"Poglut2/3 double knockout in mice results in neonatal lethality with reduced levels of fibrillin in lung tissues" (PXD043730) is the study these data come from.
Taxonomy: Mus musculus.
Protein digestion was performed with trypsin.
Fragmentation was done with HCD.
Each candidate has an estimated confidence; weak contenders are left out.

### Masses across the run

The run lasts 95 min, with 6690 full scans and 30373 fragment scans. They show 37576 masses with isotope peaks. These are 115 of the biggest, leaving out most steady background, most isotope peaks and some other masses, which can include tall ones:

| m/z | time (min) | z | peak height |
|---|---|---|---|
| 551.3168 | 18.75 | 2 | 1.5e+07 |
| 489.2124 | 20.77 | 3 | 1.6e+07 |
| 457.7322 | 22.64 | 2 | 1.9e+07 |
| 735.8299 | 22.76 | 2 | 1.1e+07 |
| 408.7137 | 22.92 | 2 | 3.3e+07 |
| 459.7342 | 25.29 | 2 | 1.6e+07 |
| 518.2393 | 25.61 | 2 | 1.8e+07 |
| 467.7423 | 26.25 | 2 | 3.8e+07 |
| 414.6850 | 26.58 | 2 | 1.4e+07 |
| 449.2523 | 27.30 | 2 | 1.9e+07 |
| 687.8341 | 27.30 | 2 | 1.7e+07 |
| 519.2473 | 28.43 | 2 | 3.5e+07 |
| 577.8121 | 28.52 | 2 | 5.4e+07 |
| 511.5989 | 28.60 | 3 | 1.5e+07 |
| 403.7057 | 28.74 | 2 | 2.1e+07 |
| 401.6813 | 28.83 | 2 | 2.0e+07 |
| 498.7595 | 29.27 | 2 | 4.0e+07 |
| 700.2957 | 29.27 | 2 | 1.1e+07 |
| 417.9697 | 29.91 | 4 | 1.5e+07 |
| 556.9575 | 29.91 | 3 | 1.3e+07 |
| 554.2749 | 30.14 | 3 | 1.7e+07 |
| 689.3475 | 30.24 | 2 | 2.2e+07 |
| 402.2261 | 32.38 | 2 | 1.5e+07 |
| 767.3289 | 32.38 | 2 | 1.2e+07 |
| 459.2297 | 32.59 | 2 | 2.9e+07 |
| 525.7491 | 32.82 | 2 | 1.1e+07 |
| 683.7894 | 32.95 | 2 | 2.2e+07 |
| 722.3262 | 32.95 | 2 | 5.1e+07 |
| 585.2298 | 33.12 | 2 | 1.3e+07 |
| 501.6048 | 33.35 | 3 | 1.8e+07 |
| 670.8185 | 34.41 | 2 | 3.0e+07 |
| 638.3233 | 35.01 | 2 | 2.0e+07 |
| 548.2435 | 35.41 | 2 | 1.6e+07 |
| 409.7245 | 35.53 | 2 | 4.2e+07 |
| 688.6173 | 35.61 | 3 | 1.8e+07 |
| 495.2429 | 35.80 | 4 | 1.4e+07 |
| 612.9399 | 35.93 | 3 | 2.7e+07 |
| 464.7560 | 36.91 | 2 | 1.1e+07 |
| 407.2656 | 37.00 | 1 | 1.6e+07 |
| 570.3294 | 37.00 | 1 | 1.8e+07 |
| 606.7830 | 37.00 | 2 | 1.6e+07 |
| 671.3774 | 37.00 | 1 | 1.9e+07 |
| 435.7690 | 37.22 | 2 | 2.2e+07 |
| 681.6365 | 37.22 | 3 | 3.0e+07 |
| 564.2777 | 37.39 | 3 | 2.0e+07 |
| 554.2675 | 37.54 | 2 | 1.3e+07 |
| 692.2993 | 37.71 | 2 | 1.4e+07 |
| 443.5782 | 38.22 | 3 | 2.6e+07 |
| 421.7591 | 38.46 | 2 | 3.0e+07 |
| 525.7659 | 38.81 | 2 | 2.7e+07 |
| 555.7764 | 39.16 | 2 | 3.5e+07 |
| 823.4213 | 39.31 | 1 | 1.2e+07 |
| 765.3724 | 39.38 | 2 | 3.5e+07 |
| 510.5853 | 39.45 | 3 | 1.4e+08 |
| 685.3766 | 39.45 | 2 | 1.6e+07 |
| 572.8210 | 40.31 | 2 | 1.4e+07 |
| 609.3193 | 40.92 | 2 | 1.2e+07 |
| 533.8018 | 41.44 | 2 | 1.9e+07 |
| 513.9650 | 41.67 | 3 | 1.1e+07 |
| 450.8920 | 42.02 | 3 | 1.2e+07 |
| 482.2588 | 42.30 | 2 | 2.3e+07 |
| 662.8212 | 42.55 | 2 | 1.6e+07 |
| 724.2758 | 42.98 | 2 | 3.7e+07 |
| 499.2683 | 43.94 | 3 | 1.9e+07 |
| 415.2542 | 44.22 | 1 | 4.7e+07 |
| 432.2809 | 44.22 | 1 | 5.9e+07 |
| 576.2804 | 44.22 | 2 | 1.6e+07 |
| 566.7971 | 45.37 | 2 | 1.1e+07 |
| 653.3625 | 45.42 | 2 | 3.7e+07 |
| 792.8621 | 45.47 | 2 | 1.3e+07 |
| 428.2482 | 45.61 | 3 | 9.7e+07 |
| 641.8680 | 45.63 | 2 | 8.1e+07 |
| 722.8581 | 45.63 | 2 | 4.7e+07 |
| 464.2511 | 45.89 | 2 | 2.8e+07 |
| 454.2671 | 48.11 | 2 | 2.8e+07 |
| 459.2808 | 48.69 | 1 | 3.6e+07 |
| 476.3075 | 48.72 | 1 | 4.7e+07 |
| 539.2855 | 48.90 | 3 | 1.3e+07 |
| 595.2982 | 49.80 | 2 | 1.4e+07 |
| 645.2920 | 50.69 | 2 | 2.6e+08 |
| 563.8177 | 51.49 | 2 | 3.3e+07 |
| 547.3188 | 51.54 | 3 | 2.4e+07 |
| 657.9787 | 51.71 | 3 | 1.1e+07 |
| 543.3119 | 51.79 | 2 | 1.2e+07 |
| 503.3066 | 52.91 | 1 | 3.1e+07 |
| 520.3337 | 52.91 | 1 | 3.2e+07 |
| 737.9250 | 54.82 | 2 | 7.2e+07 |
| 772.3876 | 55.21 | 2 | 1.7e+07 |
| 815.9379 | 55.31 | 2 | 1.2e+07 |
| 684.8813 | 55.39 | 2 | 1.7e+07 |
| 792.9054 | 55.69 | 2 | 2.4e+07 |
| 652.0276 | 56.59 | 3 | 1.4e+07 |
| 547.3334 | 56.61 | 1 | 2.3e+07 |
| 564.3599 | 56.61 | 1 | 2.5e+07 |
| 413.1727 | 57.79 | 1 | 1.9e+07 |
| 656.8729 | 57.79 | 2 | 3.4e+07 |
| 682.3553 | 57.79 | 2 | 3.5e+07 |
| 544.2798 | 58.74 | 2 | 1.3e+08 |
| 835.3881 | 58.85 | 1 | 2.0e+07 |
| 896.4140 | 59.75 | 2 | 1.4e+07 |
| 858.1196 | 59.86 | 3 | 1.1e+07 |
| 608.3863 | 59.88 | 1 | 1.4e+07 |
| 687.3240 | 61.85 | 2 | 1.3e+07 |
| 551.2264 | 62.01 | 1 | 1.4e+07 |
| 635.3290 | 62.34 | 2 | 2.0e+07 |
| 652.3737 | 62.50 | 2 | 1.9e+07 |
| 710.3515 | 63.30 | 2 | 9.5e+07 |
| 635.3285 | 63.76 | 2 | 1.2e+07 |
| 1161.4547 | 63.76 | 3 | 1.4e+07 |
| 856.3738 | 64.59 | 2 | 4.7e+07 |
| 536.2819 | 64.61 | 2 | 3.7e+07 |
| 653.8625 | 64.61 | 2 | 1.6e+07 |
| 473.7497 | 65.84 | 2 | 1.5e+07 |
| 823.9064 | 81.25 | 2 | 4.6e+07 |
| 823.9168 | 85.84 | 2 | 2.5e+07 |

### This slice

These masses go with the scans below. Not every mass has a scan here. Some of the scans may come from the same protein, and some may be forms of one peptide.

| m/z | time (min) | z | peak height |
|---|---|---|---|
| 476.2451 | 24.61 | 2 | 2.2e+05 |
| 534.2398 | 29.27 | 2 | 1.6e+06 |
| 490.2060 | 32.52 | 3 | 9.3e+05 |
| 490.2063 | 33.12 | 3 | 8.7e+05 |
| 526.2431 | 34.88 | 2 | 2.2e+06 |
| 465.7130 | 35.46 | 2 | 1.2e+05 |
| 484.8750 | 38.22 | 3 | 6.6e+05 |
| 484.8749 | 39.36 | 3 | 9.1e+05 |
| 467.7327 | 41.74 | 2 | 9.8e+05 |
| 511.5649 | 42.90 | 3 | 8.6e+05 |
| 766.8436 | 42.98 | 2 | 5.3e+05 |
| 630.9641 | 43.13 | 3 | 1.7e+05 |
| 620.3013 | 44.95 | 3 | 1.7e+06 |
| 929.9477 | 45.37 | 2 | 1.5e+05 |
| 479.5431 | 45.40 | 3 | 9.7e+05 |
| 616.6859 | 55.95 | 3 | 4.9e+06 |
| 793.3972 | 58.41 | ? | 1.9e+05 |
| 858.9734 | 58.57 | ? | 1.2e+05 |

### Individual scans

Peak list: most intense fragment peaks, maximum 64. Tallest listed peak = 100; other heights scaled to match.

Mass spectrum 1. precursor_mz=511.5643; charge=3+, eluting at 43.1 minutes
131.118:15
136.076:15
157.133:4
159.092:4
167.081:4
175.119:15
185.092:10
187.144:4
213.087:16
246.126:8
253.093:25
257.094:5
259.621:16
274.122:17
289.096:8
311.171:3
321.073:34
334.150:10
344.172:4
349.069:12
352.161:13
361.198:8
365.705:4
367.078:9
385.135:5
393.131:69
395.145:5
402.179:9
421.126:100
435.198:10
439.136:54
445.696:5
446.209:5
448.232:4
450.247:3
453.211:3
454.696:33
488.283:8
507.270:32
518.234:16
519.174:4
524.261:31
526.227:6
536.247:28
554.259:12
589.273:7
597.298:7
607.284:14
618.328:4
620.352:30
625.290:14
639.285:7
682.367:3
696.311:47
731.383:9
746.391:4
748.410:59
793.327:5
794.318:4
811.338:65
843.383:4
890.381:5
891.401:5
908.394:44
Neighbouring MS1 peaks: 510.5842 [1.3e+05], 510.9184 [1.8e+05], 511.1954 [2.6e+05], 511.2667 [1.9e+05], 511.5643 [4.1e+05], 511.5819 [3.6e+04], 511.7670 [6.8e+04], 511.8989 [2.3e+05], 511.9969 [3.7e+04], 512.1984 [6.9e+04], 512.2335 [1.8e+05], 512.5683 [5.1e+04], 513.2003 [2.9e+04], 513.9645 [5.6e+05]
Candidate: HDVTTAPDGDYWR 99%
Source protein: Carboxypeptidase Z (Cpz, Q8R4V4)
Peak identities:
136.076 imm(Y)
159.092 imm(W)
175.119 y_1
185.092 PD-CO internal
213.087 PD internal
253.093 b_2
334.150 b_3-H2O
344.172 y_2-NH3
352.161 b_3
361.198 y_2
385.135 PDGD internal
435.198 b_4-H2O
445.696 y_7-H2O^2
453.211 b_4
454.696 y_7^2
524.261 y_3
536.247 b_5-H2O
554.259 b_5
597.298 a_6
607.284 b_6-H2O
625.290 b_6
639.285 y_4
696.311 y_5
793.327 y_6-H2O
794.318 y_6-NH3
811.338 y_6
890.381 y_7-H2O
908.394 y_7

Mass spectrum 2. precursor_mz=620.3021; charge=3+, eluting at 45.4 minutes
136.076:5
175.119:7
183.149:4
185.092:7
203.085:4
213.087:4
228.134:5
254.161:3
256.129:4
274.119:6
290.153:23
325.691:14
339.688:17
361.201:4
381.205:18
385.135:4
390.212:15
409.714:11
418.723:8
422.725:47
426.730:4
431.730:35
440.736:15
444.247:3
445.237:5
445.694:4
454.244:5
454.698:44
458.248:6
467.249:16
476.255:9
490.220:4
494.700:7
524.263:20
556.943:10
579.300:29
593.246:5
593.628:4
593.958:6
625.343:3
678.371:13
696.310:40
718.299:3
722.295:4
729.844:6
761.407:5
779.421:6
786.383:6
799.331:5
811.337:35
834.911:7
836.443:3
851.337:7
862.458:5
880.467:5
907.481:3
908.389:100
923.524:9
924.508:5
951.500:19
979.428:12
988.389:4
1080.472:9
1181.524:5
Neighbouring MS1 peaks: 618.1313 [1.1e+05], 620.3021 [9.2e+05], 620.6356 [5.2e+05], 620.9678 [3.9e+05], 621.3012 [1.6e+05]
Against scan 1, this peptide measures about 326.21 Da heavier. The peaks in common include scan 1's y_1, y_2, y_3, y_5, y_6, y_7 and y_7^2. Shifted by that mass: that scan's b_2 to 579.300 (b_5 here), b_3 to 678.371 (b_6 here), b_4 to 779.421 (b_7 here), b_5 to 880.467 (b_8 here), b_6 to 951.500 (b_9 here).
Candidate: GIRHDVTTAPDGDYWR 99%
Source protein: Carboxypeptidase Z (Cpz, Q8R4V4)
Peak identities:
136.076 imm(Y)
175.119 y_1
185.092 PD-CO internal
213.087 PD internal
290.153 b_5^2
339.688 b_6^2
361.201 y_2
381.205 b_7-H2O^2
385.135 PDGD internal
390.212 b_7^2
431.730 b_8-H2O^2
440.736 b_8^2
445.694 y_7-H2O^2
454.698 y_7^2
467.249 b_9-H2O^2
476.255 b_9^2
490.220 y_8^2
524.263 y_3
579.300 b_5
678.371 b_6
696.310 y_5
761.407 b_7-H2O
779.421 b_7
811.337 y_6
862.458 b_8-H2O
880.467 b_8
908.389 y_7
951.500 b_9
979.428 y_8
1080.472 y_9
1181.524 y_10

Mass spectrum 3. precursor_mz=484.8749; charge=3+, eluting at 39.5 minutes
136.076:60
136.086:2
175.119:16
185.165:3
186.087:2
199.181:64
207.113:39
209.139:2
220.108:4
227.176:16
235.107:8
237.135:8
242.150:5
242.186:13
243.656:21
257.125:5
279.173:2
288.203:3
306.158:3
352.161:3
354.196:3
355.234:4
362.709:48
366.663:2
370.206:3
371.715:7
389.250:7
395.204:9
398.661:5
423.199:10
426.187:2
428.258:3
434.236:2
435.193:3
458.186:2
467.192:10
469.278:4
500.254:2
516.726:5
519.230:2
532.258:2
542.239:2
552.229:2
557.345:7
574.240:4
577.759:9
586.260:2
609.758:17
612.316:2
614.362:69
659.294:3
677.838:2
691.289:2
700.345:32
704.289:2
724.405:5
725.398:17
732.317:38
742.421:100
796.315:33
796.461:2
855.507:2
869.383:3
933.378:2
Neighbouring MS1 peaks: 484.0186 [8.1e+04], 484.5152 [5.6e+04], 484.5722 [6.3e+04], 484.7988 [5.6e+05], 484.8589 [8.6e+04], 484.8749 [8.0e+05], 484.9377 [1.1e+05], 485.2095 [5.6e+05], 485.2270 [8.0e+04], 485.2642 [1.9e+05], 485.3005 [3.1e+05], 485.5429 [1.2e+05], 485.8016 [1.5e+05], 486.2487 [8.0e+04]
Candidate: AYADVHPM[+15.9949]MMDR 90%; else AYADVHPMM[+15.9949]MDR 5%
Same sequence; the site is what is uncertain.
Source protein: Carboxypeptidase Z (Cpz, Q8R4V4)
Peak identities (best match):
136.076 imm(Y)
175.119 y_1
207.113 a_2
235.107 b_2
352.161 DVH internal
366.663 y_6-CH4SO^2
398.661 y_6^2
423.199 ADVH internal
435.193 y_7-CH4SO^2
458.186 y_7-H2O^2
467.192 y_7^2
542.239 y_9-CH4SO^2
552.229 y_4
574.240 y_9^2
577.759 y_10-CH4SO^2
609.758 y_10^2
659.294 y_11-CH4SO^2
691.289 y_11^2
732.317 y_6-CH4SO
796.315 y_6
869.383 y_7-CH4SO
933.378 y_7

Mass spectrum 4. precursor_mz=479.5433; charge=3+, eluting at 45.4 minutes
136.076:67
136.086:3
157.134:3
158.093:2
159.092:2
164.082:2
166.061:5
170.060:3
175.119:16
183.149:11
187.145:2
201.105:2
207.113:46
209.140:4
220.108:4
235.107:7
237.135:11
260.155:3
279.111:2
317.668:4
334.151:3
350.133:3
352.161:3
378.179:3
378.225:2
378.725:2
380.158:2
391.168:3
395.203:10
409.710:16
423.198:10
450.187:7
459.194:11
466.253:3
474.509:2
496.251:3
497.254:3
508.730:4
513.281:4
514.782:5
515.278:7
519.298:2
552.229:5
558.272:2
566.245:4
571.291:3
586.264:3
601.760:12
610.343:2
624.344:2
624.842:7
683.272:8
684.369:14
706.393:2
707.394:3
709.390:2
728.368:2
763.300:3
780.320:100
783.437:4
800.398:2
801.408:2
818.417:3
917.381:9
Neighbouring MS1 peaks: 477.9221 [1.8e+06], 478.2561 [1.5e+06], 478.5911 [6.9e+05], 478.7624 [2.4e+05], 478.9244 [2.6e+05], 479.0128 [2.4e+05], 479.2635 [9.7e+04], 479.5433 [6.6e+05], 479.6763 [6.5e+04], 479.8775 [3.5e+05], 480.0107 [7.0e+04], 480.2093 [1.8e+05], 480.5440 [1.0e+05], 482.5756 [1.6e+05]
Against scan 3, the neutral mass is about 15.99 Da lighter. Recurring here: that scan's b_2, y_1 and y_4. Shifted by that mass, divided by the ion's charge: that scan's y_6 to 780.320, y_7 to 917.381, y_7^2 to 459.194, y_9^2 to 566.245, y_10^2 to 601.760.
Candidate: AYADVHPMMMDR 99%
Source protein: Carboxypeptidase Z (Cpz, Q8R4V4)
Peak identities:
136.076 imm(Y)
158.093 y_1-NH3
175.119 y_1
207.113 a_2
209.140 VH-CO internal
235.107 b_2
237.135 VH internal
350.133 YAD internal
352.161 DVH internal
423.198 ADVH internal
450.187 y_7-H2O^2
459.194 y_7^2
552.229 y_4
566.245 y_9^2
601.760 y_10^2
683.272 y_5
763.300 y_6-NH3
780.320 y_6
917.381 y_7

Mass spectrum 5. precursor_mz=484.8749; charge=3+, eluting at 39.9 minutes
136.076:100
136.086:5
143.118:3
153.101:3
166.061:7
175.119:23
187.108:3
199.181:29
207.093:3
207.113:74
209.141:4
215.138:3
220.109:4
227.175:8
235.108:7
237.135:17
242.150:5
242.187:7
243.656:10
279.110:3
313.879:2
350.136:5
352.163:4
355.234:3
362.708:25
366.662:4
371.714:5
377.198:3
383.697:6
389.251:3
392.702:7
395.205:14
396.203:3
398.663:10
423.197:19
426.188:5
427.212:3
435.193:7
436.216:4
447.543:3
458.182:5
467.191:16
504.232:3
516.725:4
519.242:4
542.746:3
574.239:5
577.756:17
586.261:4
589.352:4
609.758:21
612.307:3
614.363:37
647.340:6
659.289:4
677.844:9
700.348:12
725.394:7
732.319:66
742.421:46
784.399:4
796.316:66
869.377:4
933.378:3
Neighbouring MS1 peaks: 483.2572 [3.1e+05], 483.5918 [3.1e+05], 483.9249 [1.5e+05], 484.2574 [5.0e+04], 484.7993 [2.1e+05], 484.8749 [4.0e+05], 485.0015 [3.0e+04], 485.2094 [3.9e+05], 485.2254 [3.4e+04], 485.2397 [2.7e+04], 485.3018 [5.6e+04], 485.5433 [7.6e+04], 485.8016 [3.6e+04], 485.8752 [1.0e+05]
The same precursor as scan 3 and at about the same time. A modification may sit on another residue here, which would move the fragments between the two sites. Recurring here: that scan's b_2, y_1, y_6, y_6^2, y_7, y_7^2, y_9^2 and y_10^2.
Candidate: AYADVHPMM[+15.9949]MDR 55%; else AYADVHPM[+15.9949]MMDR 25%; else AYADVHPMMM[+15.9949]DR 15%
Same sequence; the site is what is uncertain.
Source protein: Carboxypeptidase Z (Cpz, Q8R4V4)
Peak identities (best match):
136.076 imm(Y)
175.119 y_1
207.113 a_2
209.141 VH-CO internal
235.108 b_2
237.135 VH internal
350.136 y_5^2
352.163 DVH internal
366.662 y_6-CH4SO^2
398.663 y_6^2
423.197 ADVH internal
435.193 y_7-CH4SO^2
458.182 y_7-H2O^2
467.191 y_7^2
516.725 b_9^2
574.239 y_9^2
577.756 y_10-CH4SO^2
609.758 y_10^2
732.319 y_6-CH4SO
796.316 y_6
869.377 y_7-CH4SO
933.378 y_7

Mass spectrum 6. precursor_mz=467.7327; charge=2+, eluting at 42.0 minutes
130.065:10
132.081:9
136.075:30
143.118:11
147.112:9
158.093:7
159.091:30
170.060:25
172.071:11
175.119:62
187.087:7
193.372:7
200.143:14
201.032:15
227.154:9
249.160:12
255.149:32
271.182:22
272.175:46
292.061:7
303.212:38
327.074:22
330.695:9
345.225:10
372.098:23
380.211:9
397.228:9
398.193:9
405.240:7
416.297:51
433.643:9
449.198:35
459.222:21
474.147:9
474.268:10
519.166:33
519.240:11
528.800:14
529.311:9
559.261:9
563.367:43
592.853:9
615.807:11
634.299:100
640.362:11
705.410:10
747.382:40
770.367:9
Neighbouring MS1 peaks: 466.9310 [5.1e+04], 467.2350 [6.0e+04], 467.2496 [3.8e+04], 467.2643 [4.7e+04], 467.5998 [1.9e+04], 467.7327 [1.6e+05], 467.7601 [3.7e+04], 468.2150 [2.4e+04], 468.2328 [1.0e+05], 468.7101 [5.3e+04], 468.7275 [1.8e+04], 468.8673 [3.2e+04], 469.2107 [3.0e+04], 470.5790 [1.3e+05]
Candidate: C[+39.9949]GGNFLKR 70%; else anything else 30%
Source protein: Carboxypeptidase Z (Cpz, Q8R4V4), if the peptide is right
Peak identities:
158.093 y_1-NH3
175.119 y_1
201.032 b_2
303.212 y_2
330.695 y_5-NH3^2
372.098 b_4
416.297 y_3
459.222 parent-NH3^2
519.166 b_5
563.367 y_4

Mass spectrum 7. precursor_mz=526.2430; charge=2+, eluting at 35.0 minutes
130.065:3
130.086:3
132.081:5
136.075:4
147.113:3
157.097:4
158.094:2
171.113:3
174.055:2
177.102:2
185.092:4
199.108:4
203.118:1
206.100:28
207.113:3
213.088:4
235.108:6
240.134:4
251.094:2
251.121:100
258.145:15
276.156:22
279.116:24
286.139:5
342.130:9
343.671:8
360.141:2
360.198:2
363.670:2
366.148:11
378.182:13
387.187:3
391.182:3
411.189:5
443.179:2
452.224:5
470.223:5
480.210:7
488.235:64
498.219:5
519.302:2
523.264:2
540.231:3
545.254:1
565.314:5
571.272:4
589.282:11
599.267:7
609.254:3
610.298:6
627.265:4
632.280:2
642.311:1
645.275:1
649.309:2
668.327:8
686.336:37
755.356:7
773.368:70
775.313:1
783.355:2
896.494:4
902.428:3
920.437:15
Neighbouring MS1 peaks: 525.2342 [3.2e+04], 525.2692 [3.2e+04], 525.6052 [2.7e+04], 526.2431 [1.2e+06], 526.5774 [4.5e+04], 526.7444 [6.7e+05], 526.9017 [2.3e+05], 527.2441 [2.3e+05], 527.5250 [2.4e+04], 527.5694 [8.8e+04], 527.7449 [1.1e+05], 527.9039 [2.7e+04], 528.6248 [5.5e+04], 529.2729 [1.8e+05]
Candidate: MFSPTPDEK 99%
Source protein: Carboxypeptidase Z (Cpz, Q8R4V4)
Peak identities:
130.086 y_1-NH3
147.113 y_1
157.097 SP-CO internal
171.113 PT-CO internal
185.092 SP internal
199.108 PT internal
207.113 FS-CO internal
213.088 PD internal
235.108 FS internal
251.121 a_2
258.145 y_2-H2O
276.156 y_2
279.116 b_2
286.139 y_5-H2O^2
342.130 PDE internal
343.671 y_6^2
366.148 b_3
378.182 y_7-H2O^2
387.187 y_7^2
391.182 y_3
411.189 PTPD internal
443.179 TPDE internal
470.223 y_4-H2O
488.235 y_4
540.231 PTPDE internal
571.272 y_5-H2O
589.282 y_5
668.327 y_6-H2O
686.336 y_6
755.356 y_7-H2O
773.368 y_7
902.428 y_8-H2O
920.437 y_8

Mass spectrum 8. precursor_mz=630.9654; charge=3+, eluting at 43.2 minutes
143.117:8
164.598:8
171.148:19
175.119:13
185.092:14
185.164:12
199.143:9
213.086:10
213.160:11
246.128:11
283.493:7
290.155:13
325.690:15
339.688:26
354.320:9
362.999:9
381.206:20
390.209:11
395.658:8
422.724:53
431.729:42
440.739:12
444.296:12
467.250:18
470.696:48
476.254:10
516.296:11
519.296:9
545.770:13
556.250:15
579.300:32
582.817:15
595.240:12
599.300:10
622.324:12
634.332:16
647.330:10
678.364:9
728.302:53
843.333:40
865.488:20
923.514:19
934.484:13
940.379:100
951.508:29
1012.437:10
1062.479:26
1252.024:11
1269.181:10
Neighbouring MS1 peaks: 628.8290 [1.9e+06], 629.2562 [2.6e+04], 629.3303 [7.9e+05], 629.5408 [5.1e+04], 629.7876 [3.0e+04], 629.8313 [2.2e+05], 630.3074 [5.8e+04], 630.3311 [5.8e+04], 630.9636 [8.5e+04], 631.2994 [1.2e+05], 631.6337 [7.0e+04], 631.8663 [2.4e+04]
Against scan 2, the neutral mass is about 31.99 Da heavier. Shared peaks include that scan's b_5^2, b_6, b_6^2, b_7^2, b_8^2, b_9, b_9^2 and y_1. Moved by the same mass, divided by the ion's charge: scan 2's y_3 to 556.250, y_5 to 728.302, y_6 to 843.333, y_7 to 940.379, y_7^2 to 470.696.
Candidate: GIRHDVTTAPDGDYW[+31.9898]R 85%; else anything else 15%
Source protein: Carboxypeptidase Z (Cpz, Q8R4V4)
Peak identities:
143.117 a_2
175.119 y_1
185.092 PD-CO internal
213.086 PD internal
290.155 b_5^2
339.688 b_6^2
381.206 b_7-H2O^2
390.209 b_7^2
431.729 b_8-H2O^2
440.739 b_8^2
467.250 b_9-H2O^2
470.696 y_7^2
476.254 b_9^2
556.250 y_3
579.300 b_5
678.364 b_6
728.302 y_5
843.333 y_6
934.484 b_9-NH3
940.379 y_7
951.508 b_9

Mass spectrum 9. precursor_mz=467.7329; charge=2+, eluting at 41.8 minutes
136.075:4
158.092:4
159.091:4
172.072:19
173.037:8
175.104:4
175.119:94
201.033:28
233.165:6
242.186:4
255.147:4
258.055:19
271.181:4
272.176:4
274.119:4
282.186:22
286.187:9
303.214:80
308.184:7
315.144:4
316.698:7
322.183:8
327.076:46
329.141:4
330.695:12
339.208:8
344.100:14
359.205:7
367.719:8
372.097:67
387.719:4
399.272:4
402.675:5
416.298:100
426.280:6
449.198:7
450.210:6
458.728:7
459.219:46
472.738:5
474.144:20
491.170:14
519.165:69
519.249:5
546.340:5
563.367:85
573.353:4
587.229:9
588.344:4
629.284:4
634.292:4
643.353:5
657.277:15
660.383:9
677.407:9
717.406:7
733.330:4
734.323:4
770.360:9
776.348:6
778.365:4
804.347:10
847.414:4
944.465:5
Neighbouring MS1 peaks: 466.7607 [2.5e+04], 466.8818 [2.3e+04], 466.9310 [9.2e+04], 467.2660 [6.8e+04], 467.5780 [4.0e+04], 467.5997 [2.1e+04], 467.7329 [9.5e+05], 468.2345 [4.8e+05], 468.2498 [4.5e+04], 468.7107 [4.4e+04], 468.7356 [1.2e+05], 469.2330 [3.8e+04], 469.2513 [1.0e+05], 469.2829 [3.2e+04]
Candidate: C[+39.9949]GGNFLKR 75%; else anything else 25%
Source protein: Carboxypeptidase Z (Cpz, Q8R4V4), if the peptide is right
Peak identities:
158.092 y_1-NH3
172.072 GN internal
173.037 a_2
175.119 y_1
201.033 b_2
242.186 LK internal
258.055 b_3
282.186 y_4^2
286.187 y_2-NH3
303.214 y_2
330.695 y_5-NH3^2
339.208 y_5^2
344.100 a_4
359.205 y_6-NH3^2
367.719 y_6^2
372.097 b_4
387.719 y_7-NH3^2
399.272 y_3-NH3
416.298 y_3
458.728 parent-H2O^2
459.219 parent-NH3^2
491.170 a_5
519.165 b_5
546.340 y_4-NH3
563.367 y_4
660.383 y_5-NH3
677.407 y_5
717.406 y_6-NH3

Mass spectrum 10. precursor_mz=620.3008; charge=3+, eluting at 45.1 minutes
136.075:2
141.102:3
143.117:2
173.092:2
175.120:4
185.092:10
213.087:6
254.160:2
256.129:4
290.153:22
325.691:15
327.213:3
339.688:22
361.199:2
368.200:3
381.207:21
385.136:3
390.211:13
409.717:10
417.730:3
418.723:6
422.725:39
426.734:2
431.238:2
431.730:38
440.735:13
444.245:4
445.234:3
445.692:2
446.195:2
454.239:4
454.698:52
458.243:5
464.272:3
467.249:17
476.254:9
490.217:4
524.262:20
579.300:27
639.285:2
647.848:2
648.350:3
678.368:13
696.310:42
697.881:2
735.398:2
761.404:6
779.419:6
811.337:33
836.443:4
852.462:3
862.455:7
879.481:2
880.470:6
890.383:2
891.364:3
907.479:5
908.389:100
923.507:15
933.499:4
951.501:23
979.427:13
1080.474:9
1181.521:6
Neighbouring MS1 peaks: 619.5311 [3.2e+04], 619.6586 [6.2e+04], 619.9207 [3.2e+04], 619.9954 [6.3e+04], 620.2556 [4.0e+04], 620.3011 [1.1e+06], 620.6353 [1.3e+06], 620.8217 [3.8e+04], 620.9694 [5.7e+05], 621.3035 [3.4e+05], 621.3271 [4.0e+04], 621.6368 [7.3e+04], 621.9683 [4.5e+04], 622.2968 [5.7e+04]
The same precursor as scan 2 and at about the same time. Shared peaks include that scan's y_5, y_6, y_7, y_7^2, y_8, y_8^2, y_9 and y_10.
Candidate: GIRHDVTTAPDGDYWR 99%
Source protein: Carboxypeptidase Z (Cpz, Q8R4V4)
Peak identities:
136.075 imm(Y)
143.117 a_2
173.092 TA internal
175.120 y_1
185.092 PD-CO internal
213.087 PD internal
290.153 b_5^2
327.213 b_3
339.688 b_6^2
361.199 y_2
381.207 b_7-H2O^2
385.136 PDGD internal
390.211 b_7^2
431.730 b_8-H2O^2
440.735 b_8^2
445.692 y_7-H2O^2
446.195 y_7-H2O^2 13C
454.698 y_7^2
464.272 b_4
467.249 b_9-H2O^2
476.254 b_9^2
490.217 y_8^2
524.262 y_3
579.300 b_5
639.285 y_4
678.368 b_6
696.310 y_5
761.404 b_7-H2O
779.419 b_7
811.337 y_6
862.455 b_8-H2O
880.470 b_8
890.383 y_7-H2O
891.364 y_7-NH3
908.389 y_7
923.507 a_9
933.499 b_9-H2O
951.501 b_9
979.427 y_8
1080.474 y_9
1181.521 y_10

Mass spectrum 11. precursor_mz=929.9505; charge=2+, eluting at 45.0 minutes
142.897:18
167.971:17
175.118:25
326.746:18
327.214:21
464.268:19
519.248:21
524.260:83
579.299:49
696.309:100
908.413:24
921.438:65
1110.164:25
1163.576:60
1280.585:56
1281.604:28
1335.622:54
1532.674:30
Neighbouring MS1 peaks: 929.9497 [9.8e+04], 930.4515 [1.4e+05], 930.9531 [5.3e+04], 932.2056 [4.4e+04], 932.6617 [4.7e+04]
The same neutral mass as scan 2, at another charge and at about the same time. Recurring here: that scan's b_5, y_1, y_3 and y_5.
Candidate: GIRHDVTTAPDGDYWR 90%
Source protein: Carboxypeptidase Z (Cpz, Q8R4V4)
Peak identities:
175.118 y_1
327.214 b_3
464.268 b_4
524.260 y_3
579.299 b_5
696.309 y_5
921.438 parent-NH3^2
1163.576 b_11
1280.585 y_11
1335.622 b_13
1532.674 y_13

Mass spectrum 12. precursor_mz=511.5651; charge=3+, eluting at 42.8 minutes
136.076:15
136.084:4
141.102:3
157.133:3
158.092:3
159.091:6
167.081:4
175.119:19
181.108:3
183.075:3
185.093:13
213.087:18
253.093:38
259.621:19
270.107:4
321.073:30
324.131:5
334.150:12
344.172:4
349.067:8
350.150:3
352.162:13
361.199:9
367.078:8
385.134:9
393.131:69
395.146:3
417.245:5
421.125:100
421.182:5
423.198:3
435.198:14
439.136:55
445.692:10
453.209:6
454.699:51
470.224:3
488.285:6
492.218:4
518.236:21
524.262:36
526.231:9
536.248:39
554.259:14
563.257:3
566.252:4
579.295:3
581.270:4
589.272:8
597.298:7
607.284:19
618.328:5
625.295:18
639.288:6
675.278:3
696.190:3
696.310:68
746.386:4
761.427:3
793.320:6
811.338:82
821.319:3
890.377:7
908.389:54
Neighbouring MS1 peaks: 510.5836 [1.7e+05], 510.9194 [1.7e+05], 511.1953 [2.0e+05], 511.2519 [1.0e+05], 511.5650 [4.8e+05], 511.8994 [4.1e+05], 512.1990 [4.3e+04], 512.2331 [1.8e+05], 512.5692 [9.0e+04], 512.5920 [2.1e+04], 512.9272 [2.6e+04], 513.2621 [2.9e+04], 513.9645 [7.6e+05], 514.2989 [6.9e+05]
The same precursor as scan 1 and at about the same time. Recurring here: that scan's y_1, y_2, y_3, y_4, y_5, y_6, y_7 and y_7^2.
Candidate: HDVTTAPDGDYWR 99%
Source protein: Carboxypeptidase Z (Cpz, Q8R4V4)
Peak identities:
136.076 imm(Y)
158.092 y_1-NH3
159.091 imm(W)
175.119 y_1
185.093 PD-CO internal
213.087 PD internal
253.093 b_2
270.107 PDG internal
334.150 b_3-H2O
344.172 y_2-NH3
350.150 YW internal
352.162 b_3
361.199 y_2
385.134 PDGD internal
435.198 b_4-H2O
445.692 y_7-H2O^2
453.209 b_4
454.699 y_7^2
524.262 y_3
536.248 b_5-H2O
554.259 b_5
597.298 a_6
607.284 b_6-H2O
625.295 b_6
639.288 y_4
696.310 y_5
793.320 y_6-H2O
811.338 y_6
890.377 y_7-H2O
908.389 y_7

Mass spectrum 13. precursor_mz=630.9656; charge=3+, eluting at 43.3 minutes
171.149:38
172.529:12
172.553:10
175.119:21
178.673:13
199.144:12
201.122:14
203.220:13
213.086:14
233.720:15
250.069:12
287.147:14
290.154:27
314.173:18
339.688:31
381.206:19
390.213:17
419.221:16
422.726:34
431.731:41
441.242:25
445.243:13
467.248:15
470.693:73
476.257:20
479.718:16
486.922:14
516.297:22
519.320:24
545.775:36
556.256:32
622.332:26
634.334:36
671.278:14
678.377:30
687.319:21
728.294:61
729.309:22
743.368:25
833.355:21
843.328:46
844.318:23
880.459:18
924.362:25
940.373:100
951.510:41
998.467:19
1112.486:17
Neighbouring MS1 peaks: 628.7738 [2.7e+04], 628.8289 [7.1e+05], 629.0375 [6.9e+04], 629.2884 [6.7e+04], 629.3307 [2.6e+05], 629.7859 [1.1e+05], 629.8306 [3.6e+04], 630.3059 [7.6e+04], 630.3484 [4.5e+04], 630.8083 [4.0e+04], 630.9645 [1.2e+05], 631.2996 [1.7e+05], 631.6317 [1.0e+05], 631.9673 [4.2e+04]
The same precursor as scan 8 and at about the same time. Recurring here: that scan's b_9, b_9^2, y_1, y_3, y_5, y_6, y_7 and y_7^2.
Candidate: GIRHDVTTAPDGDYW[+31.9898]R 85%; else anything else 15%
Source protein: Carboxypeptidase Z (Cpz, Q8R4V4)
Peak identities:
175.119 y_1
201.122 VT internal
213.086 PD internal
290.154 b_5^2
339.688 b_6^2
381.206 b_7-H2O^2
390.213 b_7^2
431.731 b_8-H2O^2
467.248 b_9-H2O^2
470.693 y_7^2
476.257 b_9^2
556.256 y_3
671.278 y_4
678.377 b_6
728.294 y_5
843.328 y_6
880.459 b_8
940.373 y_7
951.510 b_9
1112.486 y_9

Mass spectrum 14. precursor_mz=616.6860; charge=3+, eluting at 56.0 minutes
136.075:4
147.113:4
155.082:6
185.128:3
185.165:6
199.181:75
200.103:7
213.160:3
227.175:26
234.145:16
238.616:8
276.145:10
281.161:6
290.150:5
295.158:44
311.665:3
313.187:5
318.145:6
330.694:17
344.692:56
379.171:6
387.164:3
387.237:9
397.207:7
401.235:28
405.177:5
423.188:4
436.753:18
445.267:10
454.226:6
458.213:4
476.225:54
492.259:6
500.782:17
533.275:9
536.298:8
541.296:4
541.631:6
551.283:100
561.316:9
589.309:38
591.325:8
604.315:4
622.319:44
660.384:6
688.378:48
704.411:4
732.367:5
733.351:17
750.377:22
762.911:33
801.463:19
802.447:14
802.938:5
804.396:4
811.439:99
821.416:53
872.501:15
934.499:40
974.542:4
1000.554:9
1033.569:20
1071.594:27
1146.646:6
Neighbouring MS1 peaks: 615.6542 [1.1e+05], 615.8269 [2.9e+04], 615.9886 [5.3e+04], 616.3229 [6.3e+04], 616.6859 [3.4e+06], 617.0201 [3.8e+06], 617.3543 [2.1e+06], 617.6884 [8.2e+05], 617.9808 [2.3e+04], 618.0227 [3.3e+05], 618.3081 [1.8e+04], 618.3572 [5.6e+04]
Candidate: LLPPGSHIVIAQAPGYSK 99%
Source protein: Carboxypeptidase Z (Cpz, Q8R4V4)
Peak identities:
136.075 imm(Y)
147.113 y_1
155.082 PG internal
185.128 IA internal
185.165 IV-CO internal
199.181 a_2
200.103 AQ internal
213.160 IV internal
227.175 b_2
234.145 y_2
276.145 y_5^2
311.665 y_6^2
313.187 IAQ internal
318.145 PGY internal
379.171 PGSH internal
397.207 y_3
405.177 PGYS internal
454.226 y_4
476.225 PPGSH internal
492.259 PGSHI internal
533.275 y_5-H2O
541.296 y_16^3
541.631 y_16^3 13C
551.283 y_5
589.309 PPGSHI internal
591.325 PGSHIV internal
604.315 y_6-H2O
622.319 y_6
732.367 y_7-H2O
733.351 y_7-NH3
750.377 y_7
762.911 y_15^2
804.396 y_8-NH3
811.439 y_16^2
821.416 y_8
934.499 y_9
1033.569 y_10
1146.646 y_11

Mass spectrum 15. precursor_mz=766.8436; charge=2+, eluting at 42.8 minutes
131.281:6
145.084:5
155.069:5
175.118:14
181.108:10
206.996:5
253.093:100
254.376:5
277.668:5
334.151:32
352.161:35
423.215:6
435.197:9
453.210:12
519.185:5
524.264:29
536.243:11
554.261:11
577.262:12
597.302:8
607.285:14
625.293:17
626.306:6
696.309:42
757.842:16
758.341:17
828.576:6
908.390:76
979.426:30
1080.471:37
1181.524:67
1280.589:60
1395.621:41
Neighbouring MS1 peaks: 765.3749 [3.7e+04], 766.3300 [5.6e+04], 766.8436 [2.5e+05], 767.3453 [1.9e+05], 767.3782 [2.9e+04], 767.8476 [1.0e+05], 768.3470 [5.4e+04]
The same neutral mass as scan 12, at another charge and at about the same time. Recurring here: that scan's b_3, b_4, b_5, b_6, y_1, y_3, y_5 and y_7.
Candidate: HDVTTAPDGDYWR 99%
Source protein: Carboxypeptidase Z (Cpz, Q8R4V4)
Peak identities:
175.118 y_1
253.093 b_2
334.151 b_3-H2O
352.161 b_3
435.197 b_4-H2O
453.210 b_4
524.264 y_3
536.243 b_5-H2O
554.261 b_5
597.302 a_6
607.285 b_6-H2O
625.293 b_6
696.309 y_5
757.842 parent-H2O^2
758.341 parent-H2O^2 13C
908.390 y_7
979.426 y_8
1080.471 y_9
1181.524 y_10
1280.589 y_11
1395.621 y_12

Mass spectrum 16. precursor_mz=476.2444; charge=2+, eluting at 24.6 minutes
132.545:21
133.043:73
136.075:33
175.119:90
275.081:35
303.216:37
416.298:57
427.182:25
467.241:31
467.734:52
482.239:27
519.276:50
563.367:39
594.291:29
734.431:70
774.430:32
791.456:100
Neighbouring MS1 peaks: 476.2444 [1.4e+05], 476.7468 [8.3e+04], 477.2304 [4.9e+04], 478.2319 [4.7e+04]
Candidate: C[+57.0215]GGNFLKR 99%
Source protein: Carboxypeptidase Z (Cpz, Q8R4V4)
Peak identities:
133.043 a_1
175.119 y_1
275.081 b_3
303.216 y_2
416.298 y_3
467.241 parent-H2O^2
467.734 parent-NH3^2
563.367 y_4
734.431 y_6
774.430 y_7-NH3
791.456 y_7

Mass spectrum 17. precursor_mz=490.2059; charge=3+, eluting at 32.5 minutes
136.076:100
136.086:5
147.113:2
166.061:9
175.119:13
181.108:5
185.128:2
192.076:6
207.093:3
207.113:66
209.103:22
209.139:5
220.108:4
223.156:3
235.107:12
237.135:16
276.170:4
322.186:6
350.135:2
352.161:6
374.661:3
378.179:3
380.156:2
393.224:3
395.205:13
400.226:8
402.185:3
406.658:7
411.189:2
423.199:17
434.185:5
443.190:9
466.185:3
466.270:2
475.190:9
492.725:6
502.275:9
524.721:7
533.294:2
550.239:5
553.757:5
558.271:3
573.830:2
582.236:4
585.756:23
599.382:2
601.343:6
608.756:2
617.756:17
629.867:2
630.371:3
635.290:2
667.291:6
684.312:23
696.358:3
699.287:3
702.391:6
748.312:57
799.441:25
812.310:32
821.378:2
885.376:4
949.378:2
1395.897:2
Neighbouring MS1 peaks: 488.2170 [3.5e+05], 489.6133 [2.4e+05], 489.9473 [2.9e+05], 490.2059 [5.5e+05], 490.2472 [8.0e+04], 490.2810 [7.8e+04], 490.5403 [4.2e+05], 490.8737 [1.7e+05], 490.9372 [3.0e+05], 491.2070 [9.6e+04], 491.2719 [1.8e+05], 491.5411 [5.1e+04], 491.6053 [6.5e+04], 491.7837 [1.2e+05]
Candidate: AYADVHPM[+15.9949]M[+15.9949]MDR 45%; else AYADVHPMM[+15.9949]M[+15.9949]DR 30%; else AYADVHPM[+15.9949]MM[+15.9949]DR 25%
Same sequence; the site is what is uncertain.
Source protein: Carboxypeptidase Z (Cpz, Q8R4V4)
Peak identities (best match):
136.076 imm(Y)
175.119 y_1
207.113 a_2
209.139 VH-CO internal
235.107 b_2
237.135 VH internal
350.135 YAD internal
352.161 DVH internal
374.661 y_6-CH4SO^2
406.658 y_6^2
423.199 ADVH internal
443.190 y_7-CH4SO^2
466.185 y_7-H2O^2
475.190 y_7^2
524.721 b_9^2
550.239 y_9-CH4SO^2
582.236 y_9^2
585.756 y_10-CH4SO^2
608.756 y_10-H2O^2
617.756 y_10^2
667.291 y_11-CH4SO^2
699.287 y_11^2
748.312 y_6-CH4SO
812.310 y_6
885.376 y_7-CH4SO
949.378 y_7

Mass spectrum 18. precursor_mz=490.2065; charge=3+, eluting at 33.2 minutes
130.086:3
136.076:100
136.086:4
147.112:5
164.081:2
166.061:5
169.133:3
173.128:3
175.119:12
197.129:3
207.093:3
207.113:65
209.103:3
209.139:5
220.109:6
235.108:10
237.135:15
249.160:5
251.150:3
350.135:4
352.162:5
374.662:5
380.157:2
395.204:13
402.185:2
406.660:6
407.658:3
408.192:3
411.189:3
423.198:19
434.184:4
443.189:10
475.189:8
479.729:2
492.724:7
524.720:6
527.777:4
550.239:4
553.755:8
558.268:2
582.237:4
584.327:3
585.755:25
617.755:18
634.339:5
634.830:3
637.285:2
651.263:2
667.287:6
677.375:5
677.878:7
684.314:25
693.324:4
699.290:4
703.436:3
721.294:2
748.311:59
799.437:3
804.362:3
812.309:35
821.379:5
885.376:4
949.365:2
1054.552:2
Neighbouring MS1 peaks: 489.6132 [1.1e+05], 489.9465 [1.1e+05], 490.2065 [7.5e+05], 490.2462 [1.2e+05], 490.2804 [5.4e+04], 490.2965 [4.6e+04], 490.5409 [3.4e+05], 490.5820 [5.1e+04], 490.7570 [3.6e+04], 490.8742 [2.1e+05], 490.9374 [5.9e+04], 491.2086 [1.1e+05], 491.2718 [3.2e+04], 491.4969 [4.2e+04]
Candidate: AYADVHPMM[+15.9949]M[+15.9949]DR 35%; else AYADVHPM[+15.9949]MM[+15.9949]DR 35%; else AYADVHPM[+15.9949]M[+15.9949]MDR 30%
Same sequence; the site is what is uncertain.
Source protein: Carboxypeptidase Z (Cpz, Q8R4V4)
Peak identities (best match):
136.076 imm(Y)
175.119 y_1
207.113 a_2
209.139 VH-CO internal
235.108 b_2
237.135 VH internal
350.135 YAD internal
352.162 DVH internal
374.662 y_6-CH4SO^2
406.660 y_6^2
423.198 ADVH internal
443.189 y_7-CH4SO^2
475.189 y_7^2
492.724 y_8-CH4SO^2
524.720 y_8^2
550.239 y_9-CH4SO^2
582.237 y_9^2
585.755 y_10-CH4SO^2
617.755 y_10^2
651.263 y_5-CH4SO
667.287 y_11-CH4SO^2
699.290 y_11^2
748.311 y_6-CH4SO
812.309 y_6
885.376 y_7-CH4SO
949.365 y_7

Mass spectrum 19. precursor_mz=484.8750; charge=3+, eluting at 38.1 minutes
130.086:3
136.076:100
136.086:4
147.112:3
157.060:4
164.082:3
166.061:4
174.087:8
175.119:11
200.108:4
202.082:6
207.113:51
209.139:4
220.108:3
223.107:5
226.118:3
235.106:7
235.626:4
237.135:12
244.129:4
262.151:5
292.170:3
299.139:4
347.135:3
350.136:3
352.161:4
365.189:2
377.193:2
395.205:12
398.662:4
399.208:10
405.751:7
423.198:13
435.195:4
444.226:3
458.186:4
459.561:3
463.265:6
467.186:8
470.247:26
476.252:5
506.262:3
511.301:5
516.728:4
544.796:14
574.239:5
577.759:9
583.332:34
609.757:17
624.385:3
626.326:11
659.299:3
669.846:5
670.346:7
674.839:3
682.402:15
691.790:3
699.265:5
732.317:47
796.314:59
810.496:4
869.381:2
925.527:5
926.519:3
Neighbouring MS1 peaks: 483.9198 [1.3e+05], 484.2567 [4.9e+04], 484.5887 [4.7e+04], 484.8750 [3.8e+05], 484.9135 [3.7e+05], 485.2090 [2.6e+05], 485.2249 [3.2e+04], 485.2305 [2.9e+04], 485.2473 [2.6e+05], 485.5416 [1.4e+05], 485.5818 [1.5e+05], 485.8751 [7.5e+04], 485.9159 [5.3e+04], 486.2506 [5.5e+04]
Candidate: AYADVHPMM[+15.9949]MDR 40%; else AYADVHPMMM[+15.9949]DR 35%; else AYADVHPM[+15.9949]MMDR 20%
Same sequence; the site is what is uncertain.
Source protein: Carboxypeptidase Z (Cpz, Q8R4V4)
Peak identities (best match):
136.076 imm(Y)
175.119 y_1
207.113 a_2
209.139 VH-CO internal
235.106 b_2
237.135 VH internal
350.136 y_5^2
352.161 DVH internal
398.662 y_6^2
423.198 ADVH internal
435.195 y_7-CH4SO^2
458.186 y_7-H2O^2
467.186 y_7^2
574.239 y_9^2
577.759 y_10-CH4SO^2
609.757 y_10^2
699.265 y_5
732.317 y_6-CH4SO
796.314 y_6
869.381 y_7-CH4SO

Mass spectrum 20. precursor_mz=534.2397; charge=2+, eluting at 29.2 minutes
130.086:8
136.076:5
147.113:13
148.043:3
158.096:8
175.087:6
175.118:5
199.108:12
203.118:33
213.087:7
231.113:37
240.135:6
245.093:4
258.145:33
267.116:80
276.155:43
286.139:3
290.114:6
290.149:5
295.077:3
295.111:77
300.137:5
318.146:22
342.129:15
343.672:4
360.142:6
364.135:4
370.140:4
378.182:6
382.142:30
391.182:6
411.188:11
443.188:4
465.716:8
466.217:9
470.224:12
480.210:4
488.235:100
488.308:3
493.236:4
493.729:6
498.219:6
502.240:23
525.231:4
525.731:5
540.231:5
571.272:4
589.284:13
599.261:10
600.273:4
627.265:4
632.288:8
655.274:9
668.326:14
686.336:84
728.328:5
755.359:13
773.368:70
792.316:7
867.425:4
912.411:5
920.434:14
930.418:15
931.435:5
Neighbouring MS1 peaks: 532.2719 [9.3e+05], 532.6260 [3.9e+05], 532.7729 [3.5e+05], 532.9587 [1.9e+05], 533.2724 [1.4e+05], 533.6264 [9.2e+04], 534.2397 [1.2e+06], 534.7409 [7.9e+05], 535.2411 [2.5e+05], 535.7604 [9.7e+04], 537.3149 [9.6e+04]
Relative to scan 7, the neutral mass is about 15.99 Da heavier. Recurring here: that scan's y_2, y_3, y_4, y_5, y_6, y_6^2, y_7 and y_8. Shifted by that mass: scan 7's b_2 to 295.111, b_3 to 382.142.
Candidate: M[+15.9949]FSPTPDEK 99%
Source protein: Carboxypeptidase Z (Cpz, Q8R4V4)
Peak identities:
130.086 y_1-NH3
147.113 y_1
199.108 PT internal
213.087 PD internal
231.113 b_2-CH4SO
258.145 y_2-H2O
267.116 a_2
276.155 y_2
286.139 y_5-H2O^2
295.111 b_2
318.146 b_3-CH4SO
342.129 PDE internal
343.672 y_6^2
364.135 b_3-H2O
378.182 y_7-H2O^2
382.142 b_3
391.182 y_3
411.188 PTPD internal
470.224 y_4-H2O
488.235 y_4
502.240 parent-CH4SO^2
525.231 parent-H2O^2
525.731 parent-NH3^2
540.231 PTPDE internal
571.272 y_5-H2O
589.284 y_5
668.326 y_6-H2O
686.336 y_6
728.328 b_7-CH4SO
755.359 y_7-H2O
773.368 y_7
920.434 y_8

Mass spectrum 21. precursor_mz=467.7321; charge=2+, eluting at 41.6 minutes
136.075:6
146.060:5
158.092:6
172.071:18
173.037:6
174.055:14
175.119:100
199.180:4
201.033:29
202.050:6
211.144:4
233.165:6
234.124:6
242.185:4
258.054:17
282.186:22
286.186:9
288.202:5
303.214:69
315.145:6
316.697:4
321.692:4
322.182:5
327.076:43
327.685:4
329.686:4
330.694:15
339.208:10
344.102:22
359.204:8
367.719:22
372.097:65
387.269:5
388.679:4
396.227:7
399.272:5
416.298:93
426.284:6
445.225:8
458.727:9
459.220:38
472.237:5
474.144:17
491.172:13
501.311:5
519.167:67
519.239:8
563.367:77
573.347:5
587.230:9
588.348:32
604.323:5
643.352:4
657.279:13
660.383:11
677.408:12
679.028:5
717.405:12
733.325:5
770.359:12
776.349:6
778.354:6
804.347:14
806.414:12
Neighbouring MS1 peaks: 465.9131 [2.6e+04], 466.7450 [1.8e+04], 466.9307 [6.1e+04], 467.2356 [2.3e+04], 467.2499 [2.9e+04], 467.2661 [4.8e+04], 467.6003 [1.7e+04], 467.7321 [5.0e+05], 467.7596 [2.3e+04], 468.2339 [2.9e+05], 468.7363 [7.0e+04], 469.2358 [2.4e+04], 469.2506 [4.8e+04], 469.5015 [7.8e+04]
Candidate: no peptide assigned

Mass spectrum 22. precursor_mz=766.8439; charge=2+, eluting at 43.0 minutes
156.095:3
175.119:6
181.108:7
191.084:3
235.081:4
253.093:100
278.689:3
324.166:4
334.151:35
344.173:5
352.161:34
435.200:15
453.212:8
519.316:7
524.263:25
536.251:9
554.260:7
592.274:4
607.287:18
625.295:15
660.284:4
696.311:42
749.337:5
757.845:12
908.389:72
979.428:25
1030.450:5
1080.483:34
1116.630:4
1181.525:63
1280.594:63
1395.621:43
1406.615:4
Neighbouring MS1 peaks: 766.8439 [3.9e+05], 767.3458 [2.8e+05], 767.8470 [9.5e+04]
The same neutral mass as scan 12, in a different charge state and at about the same time. Recurring here: that scan's b_3, b_4, b_5, b_6, y_1, y_3, y_5 and y_7.
Candidate: HDVTTAPDGDYWR 99%
Source protein: Carboxypeptidase Z (Cpz, Q8R4V4)
Peak identities:
175.119 y_1
235.081 b_2-H2O
253.093 b_2
324.166 a_3
334.151 b_3-H2O
344.173 y_2-NH3
352.161 b_3
435.200 b_4-H2O
453.212 b_4
524.263 y_3
536.251 b_5-H2O
554.260 b_5
607.287 b_6-H2O
625.295 b_6
696.311 y_5
757.845 parent-H2O^2
908.389 y_7
979.428 y_8
1080.483 y_9
1181.525 y_10
1280.594 y_11
1395.621 y_12

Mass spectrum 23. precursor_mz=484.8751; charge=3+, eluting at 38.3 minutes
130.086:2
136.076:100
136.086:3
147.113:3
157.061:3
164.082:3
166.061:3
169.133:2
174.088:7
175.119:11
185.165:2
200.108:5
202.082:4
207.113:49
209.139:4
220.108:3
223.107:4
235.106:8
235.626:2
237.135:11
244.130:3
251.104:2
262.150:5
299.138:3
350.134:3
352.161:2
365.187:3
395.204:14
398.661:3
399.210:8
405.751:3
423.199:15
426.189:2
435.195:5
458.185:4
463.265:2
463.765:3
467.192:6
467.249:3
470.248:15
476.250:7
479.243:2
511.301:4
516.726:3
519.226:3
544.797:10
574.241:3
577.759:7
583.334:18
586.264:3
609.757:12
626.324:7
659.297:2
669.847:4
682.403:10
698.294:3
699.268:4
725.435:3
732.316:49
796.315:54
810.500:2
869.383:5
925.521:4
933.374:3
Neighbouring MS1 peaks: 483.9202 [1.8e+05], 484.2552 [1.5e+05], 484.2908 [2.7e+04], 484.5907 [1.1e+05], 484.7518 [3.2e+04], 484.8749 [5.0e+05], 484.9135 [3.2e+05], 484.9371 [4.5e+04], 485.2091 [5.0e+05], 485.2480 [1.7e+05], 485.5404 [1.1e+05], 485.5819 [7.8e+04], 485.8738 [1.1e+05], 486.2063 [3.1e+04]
Candidate: AYADVHPMM[+15.9949]MDR 45%; else AYADVHPMMM[+15.9949]DR 35%; else AYADVHPM[+15.9949]MMDR 20%
Same sequence; the site is what is uncertain.
Source protein: Carboxypeptidase Z (Cpz, Q8R4V4)
Peak identities (best match):
136.076 imm(Y)
175.119 y_1
207.113 a_2
209.139 VH-CO internal
235.106 b_2
237.135 VH internal
350.134 y_5^2
352.161 DVH internal
398.661 y_6^2
423.199 ADVH internal
435.195 y_7-CH4SO^2
458.185 y_7-H2O^2
467.192 y_7^2
574.241 y_9^2
577.759 y_10-CH4SO^2
609.757 y_10^2
699.268 y_5
732.316 y_6-CH4SO
796.315 y_6
933.374 y_7

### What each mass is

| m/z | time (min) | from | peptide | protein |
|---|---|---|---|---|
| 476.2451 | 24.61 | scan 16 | C[+57.0215]GGNFLKR | Cpz |
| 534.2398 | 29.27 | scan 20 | M[+15.9949]FSPTPDEK | Cpz |
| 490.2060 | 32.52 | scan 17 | AYADVHPM[+15.9949]M[+15.9949]MDR (site uncertain) | Cpz |
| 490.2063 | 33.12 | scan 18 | AYADVHPMM[+15.9949]M[+15.9949]DR (site uncertain) | Cpz |
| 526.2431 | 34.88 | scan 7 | MFSPTPDEK | Cpz |
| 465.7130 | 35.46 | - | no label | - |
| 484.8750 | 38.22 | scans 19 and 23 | AYADVHPMM[+15.9949]MDR (site uncertain) | Cpz |
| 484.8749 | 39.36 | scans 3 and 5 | AYADVHPM[+15.9949]MMDR (site uncertain) | Cpz |
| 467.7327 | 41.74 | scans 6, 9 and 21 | C[+39.9949]GGNFLKR (uncertain) | Cpz, if the peptide is right |
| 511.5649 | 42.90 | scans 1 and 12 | HDVTTAPDGDYWR | Cpz |
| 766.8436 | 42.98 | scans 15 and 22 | HDVTTAPDGDYWR | Cpz |
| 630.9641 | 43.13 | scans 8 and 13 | GIRHDVTTAPDGDYW[+31.9898]R | Cpz |
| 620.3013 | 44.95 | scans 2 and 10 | GIRHDVTTAPDGDYWR | Cpz |
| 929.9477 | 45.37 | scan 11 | GIRHDVTTAPDGDYWR | Cpz |
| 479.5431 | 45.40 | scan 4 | AYADVHPMMMDR | Cpz |
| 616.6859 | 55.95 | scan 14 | LLPPGSHIVIAQAPGYSK | Cpz |
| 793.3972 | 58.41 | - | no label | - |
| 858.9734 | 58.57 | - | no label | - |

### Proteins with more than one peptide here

- Scans 1, 2, 3, 4, 5, 7, 8, 10, 11, 12, 13, 14, 15, 16, 17, 18, 19, 20, 22 and 23: 6 peptides of Carboxypeptidase Z (Cpz, Q8R4V4). These scans cover residues 406-414, 422-433, 438-445 and 532-565 of its 654 residues. Scans 6 and 9 may belong here too.